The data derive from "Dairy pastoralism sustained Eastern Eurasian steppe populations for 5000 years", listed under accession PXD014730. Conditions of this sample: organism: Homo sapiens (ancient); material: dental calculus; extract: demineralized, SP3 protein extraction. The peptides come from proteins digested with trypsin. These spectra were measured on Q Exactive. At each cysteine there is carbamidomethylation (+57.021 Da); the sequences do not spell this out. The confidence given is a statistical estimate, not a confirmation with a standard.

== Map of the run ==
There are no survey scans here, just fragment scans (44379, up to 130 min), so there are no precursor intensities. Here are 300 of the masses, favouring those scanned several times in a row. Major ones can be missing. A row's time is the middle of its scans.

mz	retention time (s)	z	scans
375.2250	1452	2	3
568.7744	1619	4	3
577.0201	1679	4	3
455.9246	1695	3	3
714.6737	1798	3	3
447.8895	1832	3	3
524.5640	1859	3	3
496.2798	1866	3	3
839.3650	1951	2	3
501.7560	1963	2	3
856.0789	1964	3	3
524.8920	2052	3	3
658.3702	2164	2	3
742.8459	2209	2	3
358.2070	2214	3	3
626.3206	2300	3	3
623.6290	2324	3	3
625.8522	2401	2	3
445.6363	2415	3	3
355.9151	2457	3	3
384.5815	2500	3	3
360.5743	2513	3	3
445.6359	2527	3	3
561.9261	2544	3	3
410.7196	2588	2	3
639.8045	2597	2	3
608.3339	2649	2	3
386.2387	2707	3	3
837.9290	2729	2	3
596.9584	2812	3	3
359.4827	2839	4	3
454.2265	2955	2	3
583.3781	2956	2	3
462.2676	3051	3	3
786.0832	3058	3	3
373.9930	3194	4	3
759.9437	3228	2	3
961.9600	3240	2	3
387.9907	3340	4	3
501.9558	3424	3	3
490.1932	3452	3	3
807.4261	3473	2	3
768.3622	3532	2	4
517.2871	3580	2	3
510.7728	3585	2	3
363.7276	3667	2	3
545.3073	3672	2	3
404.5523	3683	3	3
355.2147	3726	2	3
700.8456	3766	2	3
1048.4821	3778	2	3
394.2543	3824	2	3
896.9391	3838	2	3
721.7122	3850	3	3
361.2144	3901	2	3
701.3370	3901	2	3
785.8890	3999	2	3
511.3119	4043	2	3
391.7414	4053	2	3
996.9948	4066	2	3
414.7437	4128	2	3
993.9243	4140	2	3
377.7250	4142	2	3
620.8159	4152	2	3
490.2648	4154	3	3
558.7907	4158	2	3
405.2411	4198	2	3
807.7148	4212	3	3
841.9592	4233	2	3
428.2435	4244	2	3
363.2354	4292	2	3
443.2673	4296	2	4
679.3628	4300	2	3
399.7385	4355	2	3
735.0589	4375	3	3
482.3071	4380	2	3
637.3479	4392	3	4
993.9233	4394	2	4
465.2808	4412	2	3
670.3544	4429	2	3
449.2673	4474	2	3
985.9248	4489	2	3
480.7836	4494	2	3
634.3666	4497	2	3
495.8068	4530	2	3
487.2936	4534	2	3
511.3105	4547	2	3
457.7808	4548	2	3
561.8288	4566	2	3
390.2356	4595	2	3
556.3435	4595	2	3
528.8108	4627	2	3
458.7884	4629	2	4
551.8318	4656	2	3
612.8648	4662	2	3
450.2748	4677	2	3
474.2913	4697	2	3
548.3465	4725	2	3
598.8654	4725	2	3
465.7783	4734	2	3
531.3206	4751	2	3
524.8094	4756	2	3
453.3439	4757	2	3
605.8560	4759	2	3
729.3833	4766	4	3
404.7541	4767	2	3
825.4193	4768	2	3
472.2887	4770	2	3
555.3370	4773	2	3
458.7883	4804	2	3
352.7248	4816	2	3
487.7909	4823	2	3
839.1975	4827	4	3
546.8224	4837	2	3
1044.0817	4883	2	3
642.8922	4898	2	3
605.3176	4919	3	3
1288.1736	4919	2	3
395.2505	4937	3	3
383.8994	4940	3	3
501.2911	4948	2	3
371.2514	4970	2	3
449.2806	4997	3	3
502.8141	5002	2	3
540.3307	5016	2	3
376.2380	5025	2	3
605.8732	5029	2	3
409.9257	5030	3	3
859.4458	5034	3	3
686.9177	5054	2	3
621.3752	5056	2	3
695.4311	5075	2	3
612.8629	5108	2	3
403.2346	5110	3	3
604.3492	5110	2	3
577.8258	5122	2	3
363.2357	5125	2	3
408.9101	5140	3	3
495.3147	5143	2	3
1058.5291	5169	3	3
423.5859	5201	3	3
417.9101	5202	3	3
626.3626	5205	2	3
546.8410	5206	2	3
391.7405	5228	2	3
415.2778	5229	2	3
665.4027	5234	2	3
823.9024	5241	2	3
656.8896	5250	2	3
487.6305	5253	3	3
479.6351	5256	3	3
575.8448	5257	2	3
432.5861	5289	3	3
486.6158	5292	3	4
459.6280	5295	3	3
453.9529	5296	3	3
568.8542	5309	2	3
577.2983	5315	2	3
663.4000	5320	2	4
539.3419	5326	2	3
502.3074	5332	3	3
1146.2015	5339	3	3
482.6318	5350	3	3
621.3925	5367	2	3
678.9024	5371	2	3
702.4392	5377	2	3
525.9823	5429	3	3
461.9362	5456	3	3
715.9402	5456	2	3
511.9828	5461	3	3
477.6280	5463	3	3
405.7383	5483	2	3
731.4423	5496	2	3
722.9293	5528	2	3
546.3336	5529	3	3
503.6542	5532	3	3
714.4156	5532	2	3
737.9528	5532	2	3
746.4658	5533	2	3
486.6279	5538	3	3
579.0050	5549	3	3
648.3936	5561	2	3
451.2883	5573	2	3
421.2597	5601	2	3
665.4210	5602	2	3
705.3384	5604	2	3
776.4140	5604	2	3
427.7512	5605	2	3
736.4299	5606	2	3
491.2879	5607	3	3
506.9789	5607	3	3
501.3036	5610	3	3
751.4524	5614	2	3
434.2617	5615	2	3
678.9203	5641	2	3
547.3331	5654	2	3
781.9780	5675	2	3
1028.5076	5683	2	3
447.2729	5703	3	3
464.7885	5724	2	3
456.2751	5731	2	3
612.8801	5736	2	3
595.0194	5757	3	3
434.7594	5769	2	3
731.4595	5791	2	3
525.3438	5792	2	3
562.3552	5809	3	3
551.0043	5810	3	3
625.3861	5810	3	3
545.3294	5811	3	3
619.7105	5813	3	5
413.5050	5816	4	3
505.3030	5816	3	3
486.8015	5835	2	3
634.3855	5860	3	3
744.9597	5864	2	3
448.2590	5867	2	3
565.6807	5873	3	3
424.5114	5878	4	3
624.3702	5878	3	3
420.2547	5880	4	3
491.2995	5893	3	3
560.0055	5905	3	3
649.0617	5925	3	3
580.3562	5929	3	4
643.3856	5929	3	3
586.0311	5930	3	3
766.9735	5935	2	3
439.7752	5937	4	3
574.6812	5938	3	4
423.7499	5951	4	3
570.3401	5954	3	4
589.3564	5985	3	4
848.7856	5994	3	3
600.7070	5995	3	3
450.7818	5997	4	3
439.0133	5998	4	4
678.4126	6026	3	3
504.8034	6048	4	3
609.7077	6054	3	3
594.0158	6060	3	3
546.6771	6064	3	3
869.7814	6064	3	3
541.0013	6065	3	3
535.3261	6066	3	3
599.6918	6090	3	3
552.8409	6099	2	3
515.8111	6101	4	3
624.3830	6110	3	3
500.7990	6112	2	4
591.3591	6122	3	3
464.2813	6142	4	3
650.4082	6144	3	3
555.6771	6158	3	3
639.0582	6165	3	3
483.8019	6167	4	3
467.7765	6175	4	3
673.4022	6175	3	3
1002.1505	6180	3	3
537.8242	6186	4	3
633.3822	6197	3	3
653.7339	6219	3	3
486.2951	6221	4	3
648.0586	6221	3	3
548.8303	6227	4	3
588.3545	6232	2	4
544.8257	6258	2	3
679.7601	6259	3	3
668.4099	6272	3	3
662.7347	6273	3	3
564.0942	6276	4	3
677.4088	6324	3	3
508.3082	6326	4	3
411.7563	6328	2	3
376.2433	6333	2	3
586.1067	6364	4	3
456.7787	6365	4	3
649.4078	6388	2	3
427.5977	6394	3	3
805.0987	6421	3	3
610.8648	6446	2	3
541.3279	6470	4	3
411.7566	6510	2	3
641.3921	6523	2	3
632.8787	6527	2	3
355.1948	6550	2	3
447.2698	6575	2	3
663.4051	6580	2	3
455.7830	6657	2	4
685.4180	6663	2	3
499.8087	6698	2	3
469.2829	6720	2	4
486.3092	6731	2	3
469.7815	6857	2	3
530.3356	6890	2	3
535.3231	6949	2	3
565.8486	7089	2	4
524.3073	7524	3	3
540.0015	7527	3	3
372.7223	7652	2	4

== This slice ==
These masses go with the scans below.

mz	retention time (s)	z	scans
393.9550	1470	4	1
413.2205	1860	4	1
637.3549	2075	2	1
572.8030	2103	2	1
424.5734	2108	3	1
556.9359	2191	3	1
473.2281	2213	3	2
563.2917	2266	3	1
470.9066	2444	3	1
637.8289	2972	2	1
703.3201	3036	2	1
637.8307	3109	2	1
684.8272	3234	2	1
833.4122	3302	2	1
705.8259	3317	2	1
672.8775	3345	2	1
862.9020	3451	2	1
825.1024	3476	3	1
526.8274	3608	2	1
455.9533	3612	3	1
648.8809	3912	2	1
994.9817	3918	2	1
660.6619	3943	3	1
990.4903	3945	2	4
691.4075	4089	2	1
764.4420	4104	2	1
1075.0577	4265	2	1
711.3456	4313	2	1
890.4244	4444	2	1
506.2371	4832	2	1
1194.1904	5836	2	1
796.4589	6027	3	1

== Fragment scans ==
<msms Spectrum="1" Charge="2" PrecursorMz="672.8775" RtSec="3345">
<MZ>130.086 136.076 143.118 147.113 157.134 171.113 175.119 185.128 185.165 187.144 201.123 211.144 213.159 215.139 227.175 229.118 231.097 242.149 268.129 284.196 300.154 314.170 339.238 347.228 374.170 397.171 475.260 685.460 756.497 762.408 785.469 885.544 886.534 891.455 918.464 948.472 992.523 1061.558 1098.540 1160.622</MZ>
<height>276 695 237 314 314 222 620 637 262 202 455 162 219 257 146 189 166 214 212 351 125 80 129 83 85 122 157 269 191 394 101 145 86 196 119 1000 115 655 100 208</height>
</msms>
Proposed sequence: IAVLGESSIGSGVR (99%)
What each peak is:
143.118	int(AV-CO)
157.134	a2
171.113	int(AV)
175.119	y1
185.128	b2
185.165	int(VL-CO)
201.123	int(SI)
213.159	int(VL)
284.196	b3
300.154	int(LGE)
475.260	y5
762.408	y8
891.455	y9
948.472	y10
1061.558	y11
1160.622	y12

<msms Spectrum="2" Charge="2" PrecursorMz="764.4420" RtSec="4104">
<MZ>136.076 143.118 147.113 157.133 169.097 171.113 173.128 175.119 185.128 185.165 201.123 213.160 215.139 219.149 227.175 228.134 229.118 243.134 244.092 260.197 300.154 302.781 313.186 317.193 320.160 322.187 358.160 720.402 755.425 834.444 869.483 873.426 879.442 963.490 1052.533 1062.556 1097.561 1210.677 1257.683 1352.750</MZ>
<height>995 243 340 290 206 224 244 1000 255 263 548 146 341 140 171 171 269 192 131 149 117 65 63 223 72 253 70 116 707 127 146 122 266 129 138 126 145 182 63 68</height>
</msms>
Proposed sequence: RLTGAGLAELVEAAR as its M+1 isotope (65%); none of these (35%)
What each peak is:
175.119	y1
300.154	int(VEA)
313.186	int(AGLA)
317.193	y3
755.425	precursor-NH3^2+
869.483	b9
1210.677	b12
1257.683	y13
1352.750	b14

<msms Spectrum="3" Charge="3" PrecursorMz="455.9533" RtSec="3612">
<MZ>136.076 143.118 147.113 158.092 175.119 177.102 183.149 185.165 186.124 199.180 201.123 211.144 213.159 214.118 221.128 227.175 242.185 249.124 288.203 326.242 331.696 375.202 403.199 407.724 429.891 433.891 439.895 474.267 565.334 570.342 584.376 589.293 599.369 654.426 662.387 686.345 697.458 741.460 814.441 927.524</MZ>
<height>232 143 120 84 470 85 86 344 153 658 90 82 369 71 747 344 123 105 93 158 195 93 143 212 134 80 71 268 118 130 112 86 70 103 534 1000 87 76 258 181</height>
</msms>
Proposed sequence: ILVLIKPDAVER (99%)
What each peak is:
158.092	y1-NH3
175.119	y1
185.165	int(LV-CO)
199.180	a2
213.159	int(LV)
227.175	b2
242.185	int(IK)
326.242	b3
407.724	y7^2+
474.267	y4
570.342	y10^2+
589.293	y5
686.345	y6
814.441	y7
927.524	y8

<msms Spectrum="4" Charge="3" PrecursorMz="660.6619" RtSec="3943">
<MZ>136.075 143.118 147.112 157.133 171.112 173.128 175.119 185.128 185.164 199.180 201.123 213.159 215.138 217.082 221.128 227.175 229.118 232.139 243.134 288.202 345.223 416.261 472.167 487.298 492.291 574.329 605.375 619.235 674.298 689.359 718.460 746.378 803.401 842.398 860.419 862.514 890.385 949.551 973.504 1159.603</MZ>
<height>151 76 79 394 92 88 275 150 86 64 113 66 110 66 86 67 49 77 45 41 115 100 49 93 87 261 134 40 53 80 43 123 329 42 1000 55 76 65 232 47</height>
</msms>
Proposed sequence: AISESDAFSVIGGGDSAAAVR (99%)
What each peak is:
143.118	int(IG-CO)
157.133	a2
171.112	int(IG)
173.128	int(IS-CO)
175.119	y1
185.128	b2
185.164	int(VI-CO)
201.123	int(IS)
213.159	int(VI)
217.082	int(SE)
345.223	y3
416.261	y4
487.298	y5
574.329	y6
674.298	b7
689.359	y7
746.378	y8
803.401	y9
860.419	y10
890.385	b9-H2O
973.504	y11
1159.603	y13

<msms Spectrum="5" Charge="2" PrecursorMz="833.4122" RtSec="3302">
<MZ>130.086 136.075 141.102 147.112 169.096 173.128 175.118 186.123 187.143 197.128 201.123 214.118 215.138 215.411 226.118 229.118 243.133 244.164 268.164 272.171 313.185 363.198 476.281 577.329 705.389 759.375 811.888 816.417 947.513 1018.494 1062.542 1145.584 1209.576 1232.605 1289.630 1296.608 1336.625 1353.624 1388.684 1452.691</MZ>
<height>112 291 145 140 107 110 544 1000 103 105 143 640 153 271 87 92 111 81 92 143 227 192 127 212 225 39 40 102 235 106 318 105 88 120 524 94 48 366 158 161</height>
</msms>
Proposed sequence: NVVGSM(ox)DLEQTLTSR (99%)
What each peak is:
175.118	y1
186.123	a2
187.143	int(TL-CO)
197.128	int(TL-H2O)
201.123	int(DL-CO)
214.118	b2
215.138	int(TL)
229.118	int(DL)
243.133	int(LE)
313.185	b3
363.198	y3
476.281	y4
577.329	y5
705.389	y6
816.417	y7-H2O
947.513	y8
1062.542	y9
1145.584	y10-CH4SO
1209.576	y10
1232.605	y11-CH4SO
1289.630	y12-CH4SO
1296.608	y11
1353.624	y12
1452.691	y13

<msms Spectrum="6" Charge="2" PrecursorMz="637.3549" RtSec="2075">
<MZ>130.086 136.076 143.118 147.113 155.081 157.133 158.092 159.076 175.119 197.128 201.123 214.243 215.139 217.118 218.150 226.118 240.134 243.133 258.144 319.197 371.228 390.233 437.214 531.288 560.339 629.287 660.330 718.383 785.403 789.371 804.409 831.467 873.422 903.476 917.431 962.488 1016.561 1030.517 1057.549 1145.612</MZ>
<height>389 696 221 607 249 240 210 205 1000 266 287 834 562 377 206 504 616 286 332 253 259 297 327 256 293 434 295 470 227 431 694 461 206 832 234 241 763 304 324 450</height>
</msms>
Proposed sequence: KEIVEDAVATAK (99%)
What each peak is:
130.086	y1-NH3
147.113	y1
201.123	y2-NH3
215.139	int(EI-CO)
218.150	y2
240.134	b2-H2O
243.133	int(EI)
258.144	b2
319.197	y3
371.228	b3
390.233	y4
560.339	y6
785.403	b7
804.409	y8
903.476	y9
1016.561	y10
1145.612	y11

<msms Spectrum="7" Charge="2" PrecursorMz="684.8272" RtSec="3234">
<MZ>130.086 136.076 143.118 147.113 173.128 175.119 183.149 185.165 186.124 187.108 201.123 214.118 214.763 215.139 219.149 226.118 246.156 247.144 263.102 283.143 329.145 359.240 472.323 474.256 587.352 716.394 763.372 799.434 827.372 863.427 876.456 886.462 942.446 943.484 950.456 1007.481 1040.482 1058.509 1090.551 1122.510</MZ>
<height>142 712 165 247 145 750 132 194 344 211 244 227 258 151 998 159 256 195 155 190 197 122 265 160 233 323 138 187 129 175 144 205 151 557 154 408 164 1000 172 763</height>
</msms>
Proposed sequence: VFDGSM(ox)EDLLAR (99%)
What each peak is:
175.119	y1
219.149	a2
246.156	y2
247.144	b2
263.102	int(FD)
359.240	y3
472.323	y4
587.352	y5
716.394	y6
799.434	y7-CH4SO
863.427	y7
886.462	y8-CH4SO
943.484	y9-CH4SO
950.456	y8
1007.481	y9
1058.509	y10-CH4SO
1122.510	y10

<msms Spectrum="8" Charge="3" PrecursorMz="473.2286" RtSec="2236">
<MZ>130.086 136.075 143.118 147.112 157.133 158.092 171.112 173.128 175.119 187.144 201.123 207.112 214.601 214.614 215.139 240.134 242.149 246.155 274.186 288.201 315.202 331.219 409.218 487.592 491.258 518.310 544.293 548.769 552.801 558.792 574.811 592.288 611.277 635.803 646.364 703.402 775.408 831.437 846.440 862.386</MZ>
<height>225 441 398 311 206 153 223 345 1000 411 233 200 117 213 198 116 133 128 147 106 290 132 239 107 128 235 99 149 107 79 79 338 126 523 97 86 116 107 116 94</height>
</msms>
Proposed sequence: FSSDRTISDYAR (99%)
What each peak is:
136.075	imm Y
158.092	y1-NH3
173.128	int(IS-CO)
175.119	y1
187.144	int(TI-CO)
201.123	int(IS)
207.112	a2
215.139	int(TI)
246.155	y2
409.218	y3
491.258	y8^2+
548.769	y9^2+
592.288	y10^2+
611.277	y5
635.803	y11^2+

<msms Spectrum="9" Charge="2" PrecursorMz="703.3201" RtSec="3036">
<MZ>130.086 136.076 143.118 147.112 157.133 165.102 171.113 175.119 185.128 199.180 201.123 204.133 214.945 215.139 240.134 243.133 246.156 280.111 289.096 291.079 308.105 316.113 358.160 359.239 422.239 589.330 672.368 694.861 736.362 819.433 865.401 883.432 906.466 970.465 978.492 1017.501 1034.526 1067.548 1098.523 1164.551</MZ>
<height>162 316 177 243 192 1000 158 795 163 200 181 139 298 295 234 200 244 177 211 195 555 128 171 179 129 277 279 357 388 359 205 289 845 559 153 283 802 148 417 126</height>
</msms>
Proposed sequence: FCQSFM(ox)TELAR (99%)
What each peak is:
175.119	y1
246.156	y2
280.111	a2
308.105	b2
359.239	y3
589.330	y5
672.368	y6-CH4SO
736.362	y6
819.433	y7-CH4SO
883.432	y7
906.466	y8-CH4SO
970.465	y8
1034.526	y9-CH4SO
1098.523	y9

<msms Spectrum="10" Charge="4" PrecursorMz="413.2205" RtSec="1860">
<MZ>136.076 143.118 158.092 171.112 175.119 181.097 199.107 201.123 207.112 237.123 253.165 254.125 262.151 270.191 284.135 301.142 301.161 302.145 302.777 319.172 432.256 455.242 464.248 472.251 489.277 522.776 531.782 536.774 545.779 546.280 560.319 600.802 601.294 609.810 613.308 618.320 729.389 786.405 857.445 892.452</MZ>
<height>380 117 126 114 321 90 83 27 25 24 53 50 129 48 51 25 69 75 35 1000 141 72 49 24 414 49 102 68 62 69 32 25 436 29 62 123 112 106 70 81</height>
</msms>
Proposed sequence: LRESDKPTYAGLGSR (99%)
What each peak is:
136.076	imm Y
143.118	int(GL-CO)
158.092	y1-NH3
171.112	int(GL)
175.119	y1
181.097	int(PT-H2O)
199.107	int(PT)
253.165	b2-NH3
262.151	y2
270.191	b2
301.161	y3-H2O
302.145	y3-NH3
319.172	y3
432.256	y4
455.242	b8-H2O^2+
464.248	b8^2+
472.251	y5-NH3
489.277	y5
536.774	b9-H2O^2+
545.779	b9^2+
546.280	b9^2+ 13C
560.319	y6
600.802	b11-H2O^2+
601.294	b5
609.810	b11^2+
729.389	b6

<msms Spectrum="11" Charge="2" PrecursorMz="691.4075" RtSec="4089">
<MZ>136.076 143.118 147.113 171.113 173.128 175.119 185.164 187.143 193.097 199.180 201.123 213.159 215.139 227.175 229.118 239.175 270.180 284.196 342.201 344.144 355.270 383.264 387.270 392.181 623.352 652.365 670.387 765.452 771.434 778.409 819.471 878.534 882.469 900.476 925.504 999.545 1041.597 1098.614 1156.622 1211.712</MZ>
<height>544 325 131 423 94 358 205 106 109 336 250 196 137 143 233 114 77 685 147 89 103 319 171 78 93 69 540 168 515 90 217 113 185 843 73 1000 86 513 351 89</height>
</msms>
Proposed sequence: AVIVVETPADIVR (99%)
What each peak is:
143.118	a2
171.113	b2
175.119	y1
185.164	int(VI-CO)
201.123	int(VE-CO)
213.159	int(VI)
229.118	int(VE)
284.196	b3
355.270	a4
383.264	b4
387.270	y3
670.387	y6
771.434	y7
882.469	y8-H2O
900.476	y8
999.545	y9
1098.614	y10

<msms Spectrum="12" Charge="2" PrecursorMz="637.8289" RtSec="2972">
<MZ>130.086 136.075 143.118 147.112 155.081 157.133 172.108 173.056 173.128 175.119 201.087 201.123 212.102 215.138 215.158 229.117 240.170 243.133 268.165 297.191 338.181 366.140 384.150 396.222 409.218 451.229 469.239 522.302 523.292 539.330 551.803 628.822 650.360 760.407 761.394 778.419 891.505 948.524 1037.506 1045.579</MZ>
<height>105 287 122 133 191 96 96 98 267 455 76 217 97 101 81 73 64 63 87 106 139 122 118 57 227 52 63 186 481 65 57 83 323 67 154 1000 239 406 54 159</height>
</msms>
Proposed sequence: N(deam)GGPGIQQLAYR (99%)
What each peak is:
136.075	imm Y
155.081	int(GP)
173.056	b2
175.119	y1
212.102	int(GGP)
268.165	int(PGI)
338.181	y2
366.140	b5-H2O
384.150	b5
396.222	int(PGIQ)
409.218	y3
522.302	y4
523.292	y9^2+
551.803	y10^2+
628.822	precursor-H2O^2+
650.360	y5
761.394	y6-NH3
778.419	y6
891.505	y7
948.524	y8
1045.579	y9

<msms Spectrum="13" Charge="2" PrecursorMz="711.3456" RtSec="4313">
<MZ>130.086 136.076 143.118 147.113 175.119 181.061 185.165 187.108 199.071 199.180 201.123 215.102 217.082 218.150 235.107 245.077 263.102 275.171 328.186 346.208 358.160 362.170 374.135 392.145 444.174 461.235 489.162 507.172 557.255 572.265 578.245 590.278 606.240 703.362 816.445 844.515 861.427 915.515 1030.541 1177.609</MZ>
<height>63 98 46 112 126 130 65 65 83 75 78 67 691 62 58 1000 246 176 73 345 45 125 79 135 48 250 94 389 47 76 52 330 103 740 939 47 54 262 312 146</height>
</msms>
Proposed sequence: DEFDVILEAAGDK (99%)
What each peak is:
130.086	y1-NH3
147.113	y1
187.108	int(DV-CO)
215.102	int(DV)
217.082	a2
235.107	int(FD-CO)
245.077	b2
263.102	int(FD)
328.186	int(DVI)
362.170	int(FDV)
374.135	b3-H2O
392.145	b3
461.235	y5
489.162	b4-H2O
507.172	b4
572.265	y6-H2O
578.245	a5
590.278	y6
606.240	b5
703.362	y7
816.445	y8
915.515	y9
1030.541	y10
1177.609	y11

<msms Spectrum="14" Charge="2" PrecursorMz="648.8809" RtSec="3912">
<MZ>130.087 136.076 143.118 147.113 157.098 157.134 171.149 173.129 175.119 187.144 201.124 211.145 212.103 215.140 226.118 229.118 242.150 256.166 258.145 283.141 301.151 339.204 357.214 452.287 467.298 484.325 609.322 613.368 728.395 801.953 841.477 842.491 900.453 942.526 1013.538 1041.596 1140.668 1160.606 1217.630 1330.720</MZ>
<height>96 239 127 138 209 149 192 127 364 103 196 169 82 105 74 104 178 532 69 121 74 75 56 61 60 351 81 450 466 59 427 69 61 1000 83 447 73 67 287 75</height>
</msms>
Proposed sequence: GVVVTLDEPVIR (99%)
What each peak is:
157.098	b2
173.129	int(VT-CO)
175.119	y1
187.144	int(TL-CO)
201.124	int(VT)
215.140	int(TL)
229.118	int(LD)
256.166	b3
467.298	y4-NH3
484.325	y4
613.368	y5
728.395	y6
841.477	y7
942.526	y8
1041.596	y9
1140.668	y10

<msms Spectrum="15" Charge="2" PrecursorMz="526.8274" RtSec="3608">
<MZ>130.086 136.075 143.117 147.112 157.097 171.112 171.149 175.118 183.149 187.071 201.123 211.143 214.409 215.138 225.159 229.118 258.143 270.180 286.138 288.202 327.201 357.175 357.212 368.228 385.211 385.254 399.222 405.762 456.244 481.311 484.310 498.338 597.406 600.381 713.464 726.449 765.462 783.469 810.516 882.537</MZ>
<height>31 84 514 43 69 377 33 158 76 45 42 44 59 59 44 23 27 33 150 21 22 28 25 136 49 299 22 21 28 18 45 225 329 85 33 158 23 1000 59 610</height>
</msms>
Proposed sequence: AVVGEVIPIR (99%)
What each peak is:
143.117	a2
157.097	int(VG)
171.112	b2
175.118	y1
183.149	int(IP-CO)
187.071	int(GE)
201.123	int(EV-CO)
211.143	int(IP)
229.118	int(EV)
270.180	b3
286.138	int(VGE)
288.202	y2
327.201	b4
368.228	y3-NH3
385.254	y3
399.222	int(GEVI)
456.244	b5
481.311	y4-NH3
498.338	y4
597.406	y5
726.449	y6
783.469	y7
882.537	y8

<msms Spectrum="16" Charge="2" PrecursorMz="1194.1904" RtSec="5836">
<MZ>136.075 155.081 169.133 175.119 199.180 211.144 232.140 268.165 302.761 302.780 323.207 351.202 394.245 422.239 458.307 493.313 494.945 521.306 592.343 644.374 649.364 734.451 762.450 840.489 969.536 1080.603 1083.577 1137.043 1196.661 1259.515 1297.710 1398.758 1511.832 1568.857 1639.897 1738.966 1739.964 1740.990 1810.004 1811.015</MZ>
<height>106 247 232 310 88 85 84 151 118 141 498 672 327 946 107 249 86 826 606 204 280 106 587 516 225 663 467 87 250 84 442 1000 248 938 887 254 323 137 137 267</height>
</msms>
Proposed sequence: IIPGPVAVAGITTINEPVGELLGR as its M+1 isotope (99%)
What each peak is:
155.081	int(PG)
175.119	y1
199.180	a2
211.144	int(IP)
232.140	y2
268.165	int(IPG)
351.202	int(PGPV)
422.239	int(PGPVA)
458.307	y4
521.306	int(PGPVAV)
644.374	y6
649.364	y12^2+
840.489	y8
969.536	y9
1080.603	y22^2+
1083.577	y10
1196.661	y11
1297.710	y12
1398.758	y13
1511.832	y14
1568.857	y15
1639.897	y16
1738.966	y17
1739.964	y17 13C
1810.004	y18
1811.015	y18 13C

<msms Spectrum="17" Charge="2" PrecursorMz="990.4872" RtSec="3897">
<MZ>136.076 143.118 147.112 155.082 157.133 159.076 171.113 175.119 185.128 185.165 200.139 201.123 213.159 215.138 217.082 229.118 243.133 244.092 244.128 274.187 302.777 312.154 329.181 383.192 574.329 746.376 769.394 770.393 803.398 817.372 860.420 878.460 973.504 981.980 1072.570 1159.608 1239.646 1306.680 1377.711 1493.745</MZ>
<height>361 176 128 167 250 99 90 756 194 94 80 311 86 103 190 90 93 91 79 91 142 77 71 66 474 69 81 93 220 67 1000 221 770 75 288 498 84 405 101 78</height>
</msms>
Same neutral mass as scan 4, at another charge. Recurring here: that scan's b2, y1, y6, y8, y9, y10, y11 and y13.
Proposed sequence: AISESDAFSVIGGGDSAAAVR (99%)
What each peak is:
143.118	int(IG-CO)
157.133	a2
159.076	int(SA)
171.113	int(IG)
175.119	y1
185.128	b2
185.165	int(VI-CO)
201.123	int(IS)
213.159	int(VI)
217.082	int(SE)
274.187	y2
383.192	b4-H2O
574.329	y6
746.376	y8
803.398	y9
860.420	y10
973.504	y11
981.980	precursor-NH3^2+
1072.570	y12
1159.608	y13
1306.680	y14
1377.711	y15

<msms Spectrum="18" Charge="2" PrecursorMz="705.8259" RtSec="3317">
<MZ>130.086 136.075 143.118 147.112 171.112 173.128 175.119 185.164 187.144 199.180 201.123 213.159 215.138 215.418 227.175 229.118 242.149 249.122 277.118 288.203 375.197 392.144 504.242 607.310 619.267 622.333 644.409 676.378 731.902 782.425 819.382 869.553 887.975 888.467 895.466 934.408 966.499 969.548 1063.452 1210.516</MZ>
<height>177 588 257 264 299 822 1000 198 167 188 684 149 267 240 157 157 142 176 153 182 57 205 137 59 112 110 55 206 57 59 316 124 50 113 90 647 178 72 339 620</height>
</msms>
Proposed sequence: TVFEDLSDEAER (99%)
What each peak is:
173.128	a2
175.119	y1
201.123	b2
229.118	int(DL)
249.122	int(FE-CO)
277.118	int(FE)
375.197	y3
392.144	int(FED)
504.242	y4
619.267	y5
819.382	y7
934.408	y8
1063.452	y9
1210.516	y10

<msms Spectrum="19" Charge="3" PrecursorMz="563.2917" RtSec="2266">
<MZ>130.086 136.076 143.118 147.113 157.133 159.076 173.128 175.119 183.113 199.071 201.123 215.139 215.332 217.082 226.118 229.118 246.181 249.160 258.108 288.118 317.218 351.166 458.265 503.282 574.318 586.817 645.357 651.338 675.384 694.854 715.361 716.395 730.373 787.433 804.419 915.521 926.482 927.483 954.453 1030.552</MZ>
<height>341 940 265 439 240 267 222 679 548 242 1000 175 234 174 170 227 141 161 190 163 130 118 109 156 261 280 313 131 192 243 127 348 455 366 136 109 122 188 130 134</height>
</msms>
Proposed sequence: no reliable match

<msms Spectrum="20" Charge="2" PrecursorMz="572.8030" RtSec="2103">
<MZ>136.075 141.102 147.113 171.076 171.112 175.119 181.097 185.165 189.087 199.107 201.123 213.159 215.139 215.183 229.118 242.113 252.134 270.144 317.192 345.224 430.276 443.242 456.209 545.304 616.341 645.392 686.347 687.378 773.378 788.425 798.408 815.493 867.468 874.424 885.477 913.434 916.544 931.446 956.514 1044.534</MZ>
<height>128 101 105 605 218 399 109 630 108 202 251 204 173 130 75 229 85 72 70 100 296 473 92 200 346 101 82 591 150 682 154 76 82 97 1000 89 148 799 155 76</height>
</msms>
Proposed sequence: TSAPTAADIAAR (99%)
What each peak is:
171.076	b2-H2O
171.112	int(PT-CO)
175.119	y1
181.097	int(PT-H2O)
189.087	b2
199.107	int(PT)
201.123	int(DI-CO)
229.118	int(DI)
242.113	b3-H2O
252.134	int(APT-H2O)
270.144	int(APT)
317.192	y3
430.276	y4
443.242	y9^2+
456.209	int(PTAAD)
545.304	y5
616.341	y6
687.378	y7
788.425	y8
867.468	y9-H2O
885.477	y9
956.514	y10

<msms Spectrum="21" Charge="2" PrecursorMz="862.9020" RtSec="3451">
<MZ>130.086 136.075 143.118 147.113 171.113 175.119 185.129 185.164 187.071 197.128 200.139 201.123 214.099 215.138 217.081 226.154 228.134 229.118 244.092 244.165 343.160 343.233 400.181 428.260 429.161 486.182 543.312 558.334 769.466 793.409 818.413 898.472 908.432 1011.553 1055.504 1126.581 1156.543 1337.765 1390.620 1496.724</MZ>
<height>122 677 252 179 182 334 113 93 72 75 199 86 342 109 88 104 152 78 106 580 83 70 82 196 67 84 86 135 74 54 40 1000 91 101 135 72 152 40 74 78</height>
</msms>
Proposed sequence: AVYSM(ox)TFDSYAEVPK as its M+1 isotope (99%)
What each peak is:
130.086	y1-NH3
136.075	imm Y
143.118	a2
147.113	y1
171.113	b2
226.154	y2-H2O
244.165	y2
343.233	y3
543.312	y5
793.409	y7
908.432	y8
1055.504	y9
1156.543	y10
1390.620	y12

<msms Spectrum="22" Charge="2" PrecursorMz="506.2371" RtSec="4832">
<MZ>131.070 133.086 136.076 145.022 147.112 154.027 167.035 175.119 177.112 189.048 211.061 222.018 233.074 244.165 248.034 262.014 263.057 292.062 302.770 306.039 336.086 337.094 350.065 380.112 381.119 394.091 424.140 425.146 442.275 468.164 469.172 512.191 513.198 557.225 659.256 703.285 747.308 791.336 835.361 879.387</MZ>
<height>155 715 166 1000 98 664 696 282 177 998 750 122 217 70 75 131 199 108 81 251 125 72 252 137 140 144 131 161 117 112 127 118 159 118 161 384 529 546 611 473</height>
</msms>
Proposed sequence: no reliable match

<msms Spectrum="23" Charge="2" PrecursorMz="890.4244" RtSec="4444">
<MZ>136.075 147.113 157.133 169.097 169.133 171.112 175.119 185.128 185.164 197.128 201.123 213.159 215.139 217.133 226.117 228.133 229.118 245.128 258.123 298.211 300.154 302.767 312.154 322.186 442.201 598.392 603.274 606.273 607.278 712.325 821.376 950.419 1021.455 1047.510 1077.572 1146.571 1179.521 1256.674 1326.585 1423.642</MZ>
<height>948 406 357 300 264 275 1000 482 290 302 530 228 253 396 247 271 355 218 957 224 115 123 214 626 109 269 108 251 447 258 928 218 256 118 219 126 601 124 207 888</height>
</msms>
Proposed sequence: AWVPFGTAEPESADFR (99%)
What each peak is:
169.133	int(VP-CO)
175.119	y1
197.128	int(VP)
217.133	int(PF-CO)
245.128	int(PF)
258.123	b2
322.186	y2
603.274	int(PFGTAE)
712.325	y13^2+
821.376	y7
950.419	y8
1021.455	y9
1179.521	y11
1326.585	y12
1423.642	y13

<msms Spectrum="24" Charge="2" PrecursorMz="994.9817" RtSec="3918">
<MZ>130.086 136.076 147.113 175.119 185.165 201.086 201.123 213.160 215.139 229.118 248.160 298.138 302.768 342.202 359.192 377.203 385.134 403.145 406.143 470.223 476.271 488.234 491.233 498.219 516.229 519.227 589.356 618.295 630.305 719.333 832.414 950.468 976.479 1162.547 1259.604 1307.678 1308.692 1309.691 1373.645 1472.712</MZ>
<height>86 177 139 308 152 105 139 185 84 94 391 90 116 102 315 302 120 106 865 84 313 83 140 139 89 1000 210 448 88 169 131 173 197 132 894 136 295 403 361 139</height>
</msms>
Proposed sequence: AEDSIVNPGCIISGGEVDR as its M+1 isotope (99%)
What each peak is:
175.119	y1
201.086	b2
385.134	b4-H2O
403.145	b4
488.234	a5
498.219	b5-H2O
516.229	b5
630.305	y12^2+
719.333	y7
832.414	y8
1162.547	y11
1259.604	y12
1373.645	y13
1472.712	y14

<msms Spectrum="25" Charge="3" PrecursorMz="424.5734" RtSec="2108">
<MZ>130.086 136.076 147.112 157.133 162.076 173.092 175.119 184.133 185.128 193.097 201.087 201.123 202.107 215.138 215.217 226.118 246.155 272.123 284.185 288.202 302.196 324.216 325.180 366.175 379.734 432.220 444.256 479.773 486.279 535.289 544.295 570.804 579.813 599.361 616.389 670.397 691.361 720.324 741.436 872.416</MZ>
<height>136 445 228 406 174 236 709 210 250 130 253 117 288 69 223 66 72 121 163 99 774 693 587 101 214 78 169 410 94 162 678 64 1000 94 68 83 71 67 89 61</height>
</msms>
Proposed sequence: IAEAEAALTARR (99%)
What each peak is:
157.133	a2
173.092	int(TA)
175.119	y1
185.128	b2
201.087	int(AE)
215.138	int(LT)
272.123	int(AEA)
379.734	y7^2+
444.256	y8^2+
479.773	y9^2+
486.279	y4-NH3
535.289	y10-H2O^2+
544.295	y10^2+
570.804	y11-H2O^2+
579.813	y11^2+
599.361	y5-NH3
616.389	y5
670.397	y6-NH3
741.436	y7-NH3

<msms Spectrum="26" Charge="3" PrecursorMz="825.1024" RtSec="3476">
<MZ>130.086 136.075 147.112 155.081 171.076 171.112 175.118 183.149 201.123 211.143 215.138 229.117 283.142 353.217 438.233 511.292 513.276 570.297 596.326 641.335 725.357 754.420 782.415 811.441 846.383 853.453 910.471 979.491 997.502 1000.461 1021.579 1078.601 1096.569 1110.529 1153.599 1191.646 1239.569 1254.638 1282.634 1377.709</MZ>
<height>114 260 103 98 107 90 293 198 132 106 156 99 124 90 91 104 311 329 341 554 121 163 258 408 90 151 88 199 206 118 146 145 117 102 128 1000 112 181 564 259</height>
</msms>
Proposed sequence: not identified

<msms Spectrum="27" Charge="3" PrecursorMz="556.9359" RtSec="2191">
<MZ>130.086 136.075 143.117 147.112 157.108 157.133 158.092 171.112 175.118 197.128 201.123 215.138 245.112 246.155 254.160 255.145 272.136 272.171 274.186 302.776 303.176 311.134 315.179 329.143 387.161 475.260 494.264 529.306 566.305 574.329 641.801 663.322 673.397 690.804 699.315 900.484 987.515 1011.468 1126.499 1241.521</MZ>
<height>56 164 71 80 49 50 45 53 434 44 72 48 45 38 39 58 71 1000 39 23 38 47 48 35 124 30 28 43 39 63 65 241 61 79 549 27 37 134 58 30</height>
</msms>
Proposed sequence: RFYVVACDN(deam)RDPR (99%)
What each peak is:
136.075	imm Y
143.117	int(VA-CO)
157.108	y1-H2O
158.092	y1-NH3
171.112	int(VA)
175.118	y1
254.160	y2-H2O
255.145	y2-NH3
272.136	int(N(deam)R)
272.171	y2
387.161	int(DN(deam)R)
566.305	b4
641.801	b10^2+
690.804	b11-NH3^2+
699.315	b11^2+
1011.468	b8
1126.499	b9

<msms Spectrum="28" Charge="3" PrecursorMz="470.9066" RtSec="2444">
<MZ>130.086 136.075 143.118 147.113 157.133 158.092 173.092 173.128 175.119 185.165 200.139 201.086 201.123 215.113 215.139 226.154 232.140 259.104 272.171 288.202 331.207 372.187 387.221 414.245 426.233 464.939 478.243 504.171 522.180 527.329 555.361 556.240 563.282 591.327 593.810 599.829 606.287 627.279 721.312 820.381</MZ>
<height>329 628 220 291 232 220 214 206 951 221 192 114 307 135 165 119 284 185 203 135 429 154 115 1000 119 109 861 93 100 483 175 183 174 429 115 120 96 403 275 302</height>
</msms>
Proposed sequence: AKQYDDVIM(ox)VGR (99%)
What each peak is:
136.075	imm Y
158.092	y1-NH3
175.119	y1
200.139	b2
215.113	y2-NH3
232.140	y2
331.207	y3
414.245	y4-CH4SO
478.243	y4
522.180	int(QYDD)
527.329	y5-CH4SO
591.327	y5
606.287	b5
721.312	b6
820.381	b7

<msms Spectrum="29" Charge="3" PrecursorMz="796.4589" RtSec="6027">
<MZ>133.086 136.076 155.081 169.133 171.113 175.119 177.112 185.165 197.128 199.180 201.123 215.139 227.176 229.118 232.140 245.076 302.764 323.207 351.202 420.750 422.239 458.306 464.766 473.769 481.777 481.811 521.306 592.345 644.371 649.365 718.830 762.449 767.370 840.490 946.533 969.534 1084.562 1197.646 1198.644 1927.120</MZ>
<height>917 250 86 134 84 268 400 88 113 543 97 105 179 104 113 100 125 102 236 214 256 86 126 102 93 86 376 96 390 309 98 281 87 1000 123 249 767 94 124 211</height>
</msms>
Proposed sequence: IIPGPVAVAGITTIN(deam)EPVGELLGR (90%)
What each peak is:
155.081	int(PG)
169.133	int(PV-CO)
171.113	int(VA)
175.119	y1
197.128	int(PV)
199.180	a2
201.123	int(IN(deam)-CO)
215.139	int(IT)
227.176	b2
229.118	int(IN(deam))
232.140	y2
245.076	int(N(deam)E)
351.202	int(PGPV)
420.750	y8^2+
422.239	int(PGPVA)
458.306	y4
521.306	int(PGPVAV)
644.371	y6
840.490	y8
946.533	y19-H2O^2+
969.534	y9
1084.562	y10
1197.646	y11
1198.644	y11 13C

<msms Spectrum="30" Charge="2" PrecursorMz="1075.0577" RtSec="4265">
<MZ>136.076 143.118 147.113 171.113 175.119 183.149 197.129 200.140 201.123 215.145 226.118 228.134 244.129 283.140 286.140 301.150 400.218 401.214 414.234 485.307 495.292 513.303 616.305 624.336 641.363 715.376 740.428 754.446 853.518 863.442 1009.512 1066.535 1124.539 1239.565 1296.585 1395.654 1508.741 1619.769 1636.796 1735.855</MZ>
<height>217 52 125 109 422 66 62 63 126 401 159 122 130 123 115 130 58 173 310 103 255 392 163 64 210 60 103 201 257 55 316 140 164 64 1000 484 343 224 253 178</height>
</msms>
Proposed sequence: IGDKVQLVGDDFFVTNPER (75%); IGDKVQIVGDDFFVTNPER (15%)
I/L variants: identical fragment masses.
What each peak is, taking the likeliest candidate:
143.118	a2
171.113	b2
175.119	y1
200.140	int(VQ-CO)
201.123	int(VT)
228.134	int(VQ)
244.129	int(DK)
286.140	b3
301.150	int(GDK)
400.218	int(GDKV)
401.214	y3
414.234	b4
485.307	a5
495.292	b5-H2O
513.303	b5
616.305	y5
624.336	b6-NH3
641.363	b6
715.376	y6
754.446	b7
853.518	b8
1009.512	y8
1066.535	precursor-NH3^2+
1124.539	y9
1239.565	y10
1296.585	y11
1395.654	y12
1508.741	y13
1619.769	y14-NH3
1636.796	y14
1735.855	y15

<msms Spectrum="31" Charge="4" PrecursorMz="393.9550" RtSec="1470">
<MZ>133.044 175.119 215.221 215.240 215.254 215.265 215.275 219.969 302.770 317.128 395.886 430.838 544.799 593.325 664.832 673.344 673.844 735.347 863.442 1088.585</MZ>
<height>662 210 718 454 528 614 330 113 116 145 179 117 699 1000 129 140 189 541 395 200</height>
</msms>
Proposed sequence: AGVCPPKKSAQ(deam)CLR (85%); none of these (15%)
What each peak is:
133.044	imm C(cam)
175.119	y1
317.128	int(GVC)
395.886	y10^3+
544.799	y9^2+
593.325	y10^2+
664.832	y11-NH3^2+
673.344	y11^2+
673.844	y11^2+ 13C
735.347	y6
863.442	y7
1088.585	y9

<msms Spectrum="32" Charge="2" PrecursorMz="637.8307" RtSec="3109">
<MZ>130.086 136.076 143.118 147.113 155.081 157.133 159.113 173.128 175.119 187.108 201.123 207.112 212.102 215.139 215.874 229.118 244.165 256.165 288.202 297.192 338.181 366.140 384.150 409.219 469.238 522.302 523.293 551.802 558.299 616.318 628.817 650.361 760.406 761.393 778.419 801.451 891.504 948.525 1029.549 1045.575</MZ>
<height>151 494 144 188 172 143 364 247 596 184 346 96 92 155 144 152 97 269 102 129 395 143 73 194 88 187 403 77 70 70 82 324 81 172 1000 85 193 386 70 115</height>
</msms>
The same precursor as scan 12, but 2 min later. Recurring here: that scan's y4, y5, y6, y7, y8, y9, y9^2+ and y10^2+.
Proposed sequence: N(deam)GGPGIQQLAYR (99%)
What each peak is:
136.076	imm Y
155.081	int(GP)
175.119	y1
212.102	int(GGP)
338.181	y2
366.140	b5-H2O
384.150	b5
409.219	y3
522.302	y4
523.293	y9^2+
551.802	y10^2+
628.817	precursor-H2O^2+
650.361	y5
761.393	y6-NH3
778.419	y6
891.504	y7
948.525	y8
1045.575	y9

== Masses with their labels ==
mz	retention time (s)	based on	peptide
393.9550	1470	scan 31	AGVCPPKKSAQ(deam)CLR
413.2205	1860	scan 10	LRESDKPTYAGLGSR
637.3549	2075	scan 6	KEIVEDAVATAK
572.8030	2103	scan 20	TSAPTAADIAAR
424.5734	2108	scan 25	IAEAEAALTARR
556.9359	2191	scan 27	RFYVVACDN(deam)RDPR
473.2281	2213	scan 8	FSSDRTISDYAR
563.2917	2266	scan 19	unassigned
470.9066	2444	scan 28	AKQYDDVIM(ox)VGR
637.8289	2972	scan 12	N(deam)GGPGIQQLAYR
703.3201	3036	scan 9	FCQSFM(ox)TELAR
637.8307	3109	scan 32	N(deam)GGPGIQQLAYR
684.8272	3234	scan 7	VFDGSM(ox)EDLLAR
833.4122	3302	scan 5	NVVGSM(ox)DLEQTLTSR
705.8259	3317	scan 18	TVFEDLSDEAER
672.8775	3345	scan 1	IAVLGESSIGSGVR
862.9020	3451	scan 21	AVYSM(ox)TFDSYAEVPK as its M+1 isotope
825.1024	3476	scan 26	unassigned
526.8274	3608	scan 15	AVVGEVIPIR
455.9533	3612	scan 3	ILVLIKPDAVER
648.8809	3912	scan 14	GVVVTLDEPVIR
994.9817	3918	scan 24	AEDSIVNPGCIISGGEVDR as its M+1 isotope
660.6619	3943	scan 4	AISESDAFSVIGGGDSAAAVR
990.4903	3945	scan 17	AISESDAFSVIGGGDSAAAVR
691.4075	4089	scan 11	AVIVVETPADIVR
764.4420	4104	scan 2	RLTGAGLAELVEAAR as its M+1 isotope (uncertain)
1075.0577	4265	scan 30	IGDKVQLVGDDFFVTNPER (I or L uncertain)
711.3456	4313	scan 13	DEFDVILEAAGDK
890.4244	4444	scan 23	AWVPFGTAEPESADFR
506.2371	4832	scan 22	unassigned
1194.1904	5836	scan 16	IIPGPVAVAGITTINEPVGELLGR as its M+1 isotope
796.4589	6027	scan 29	IIPGPVAVAGITTIN(deam)EPVGELLGR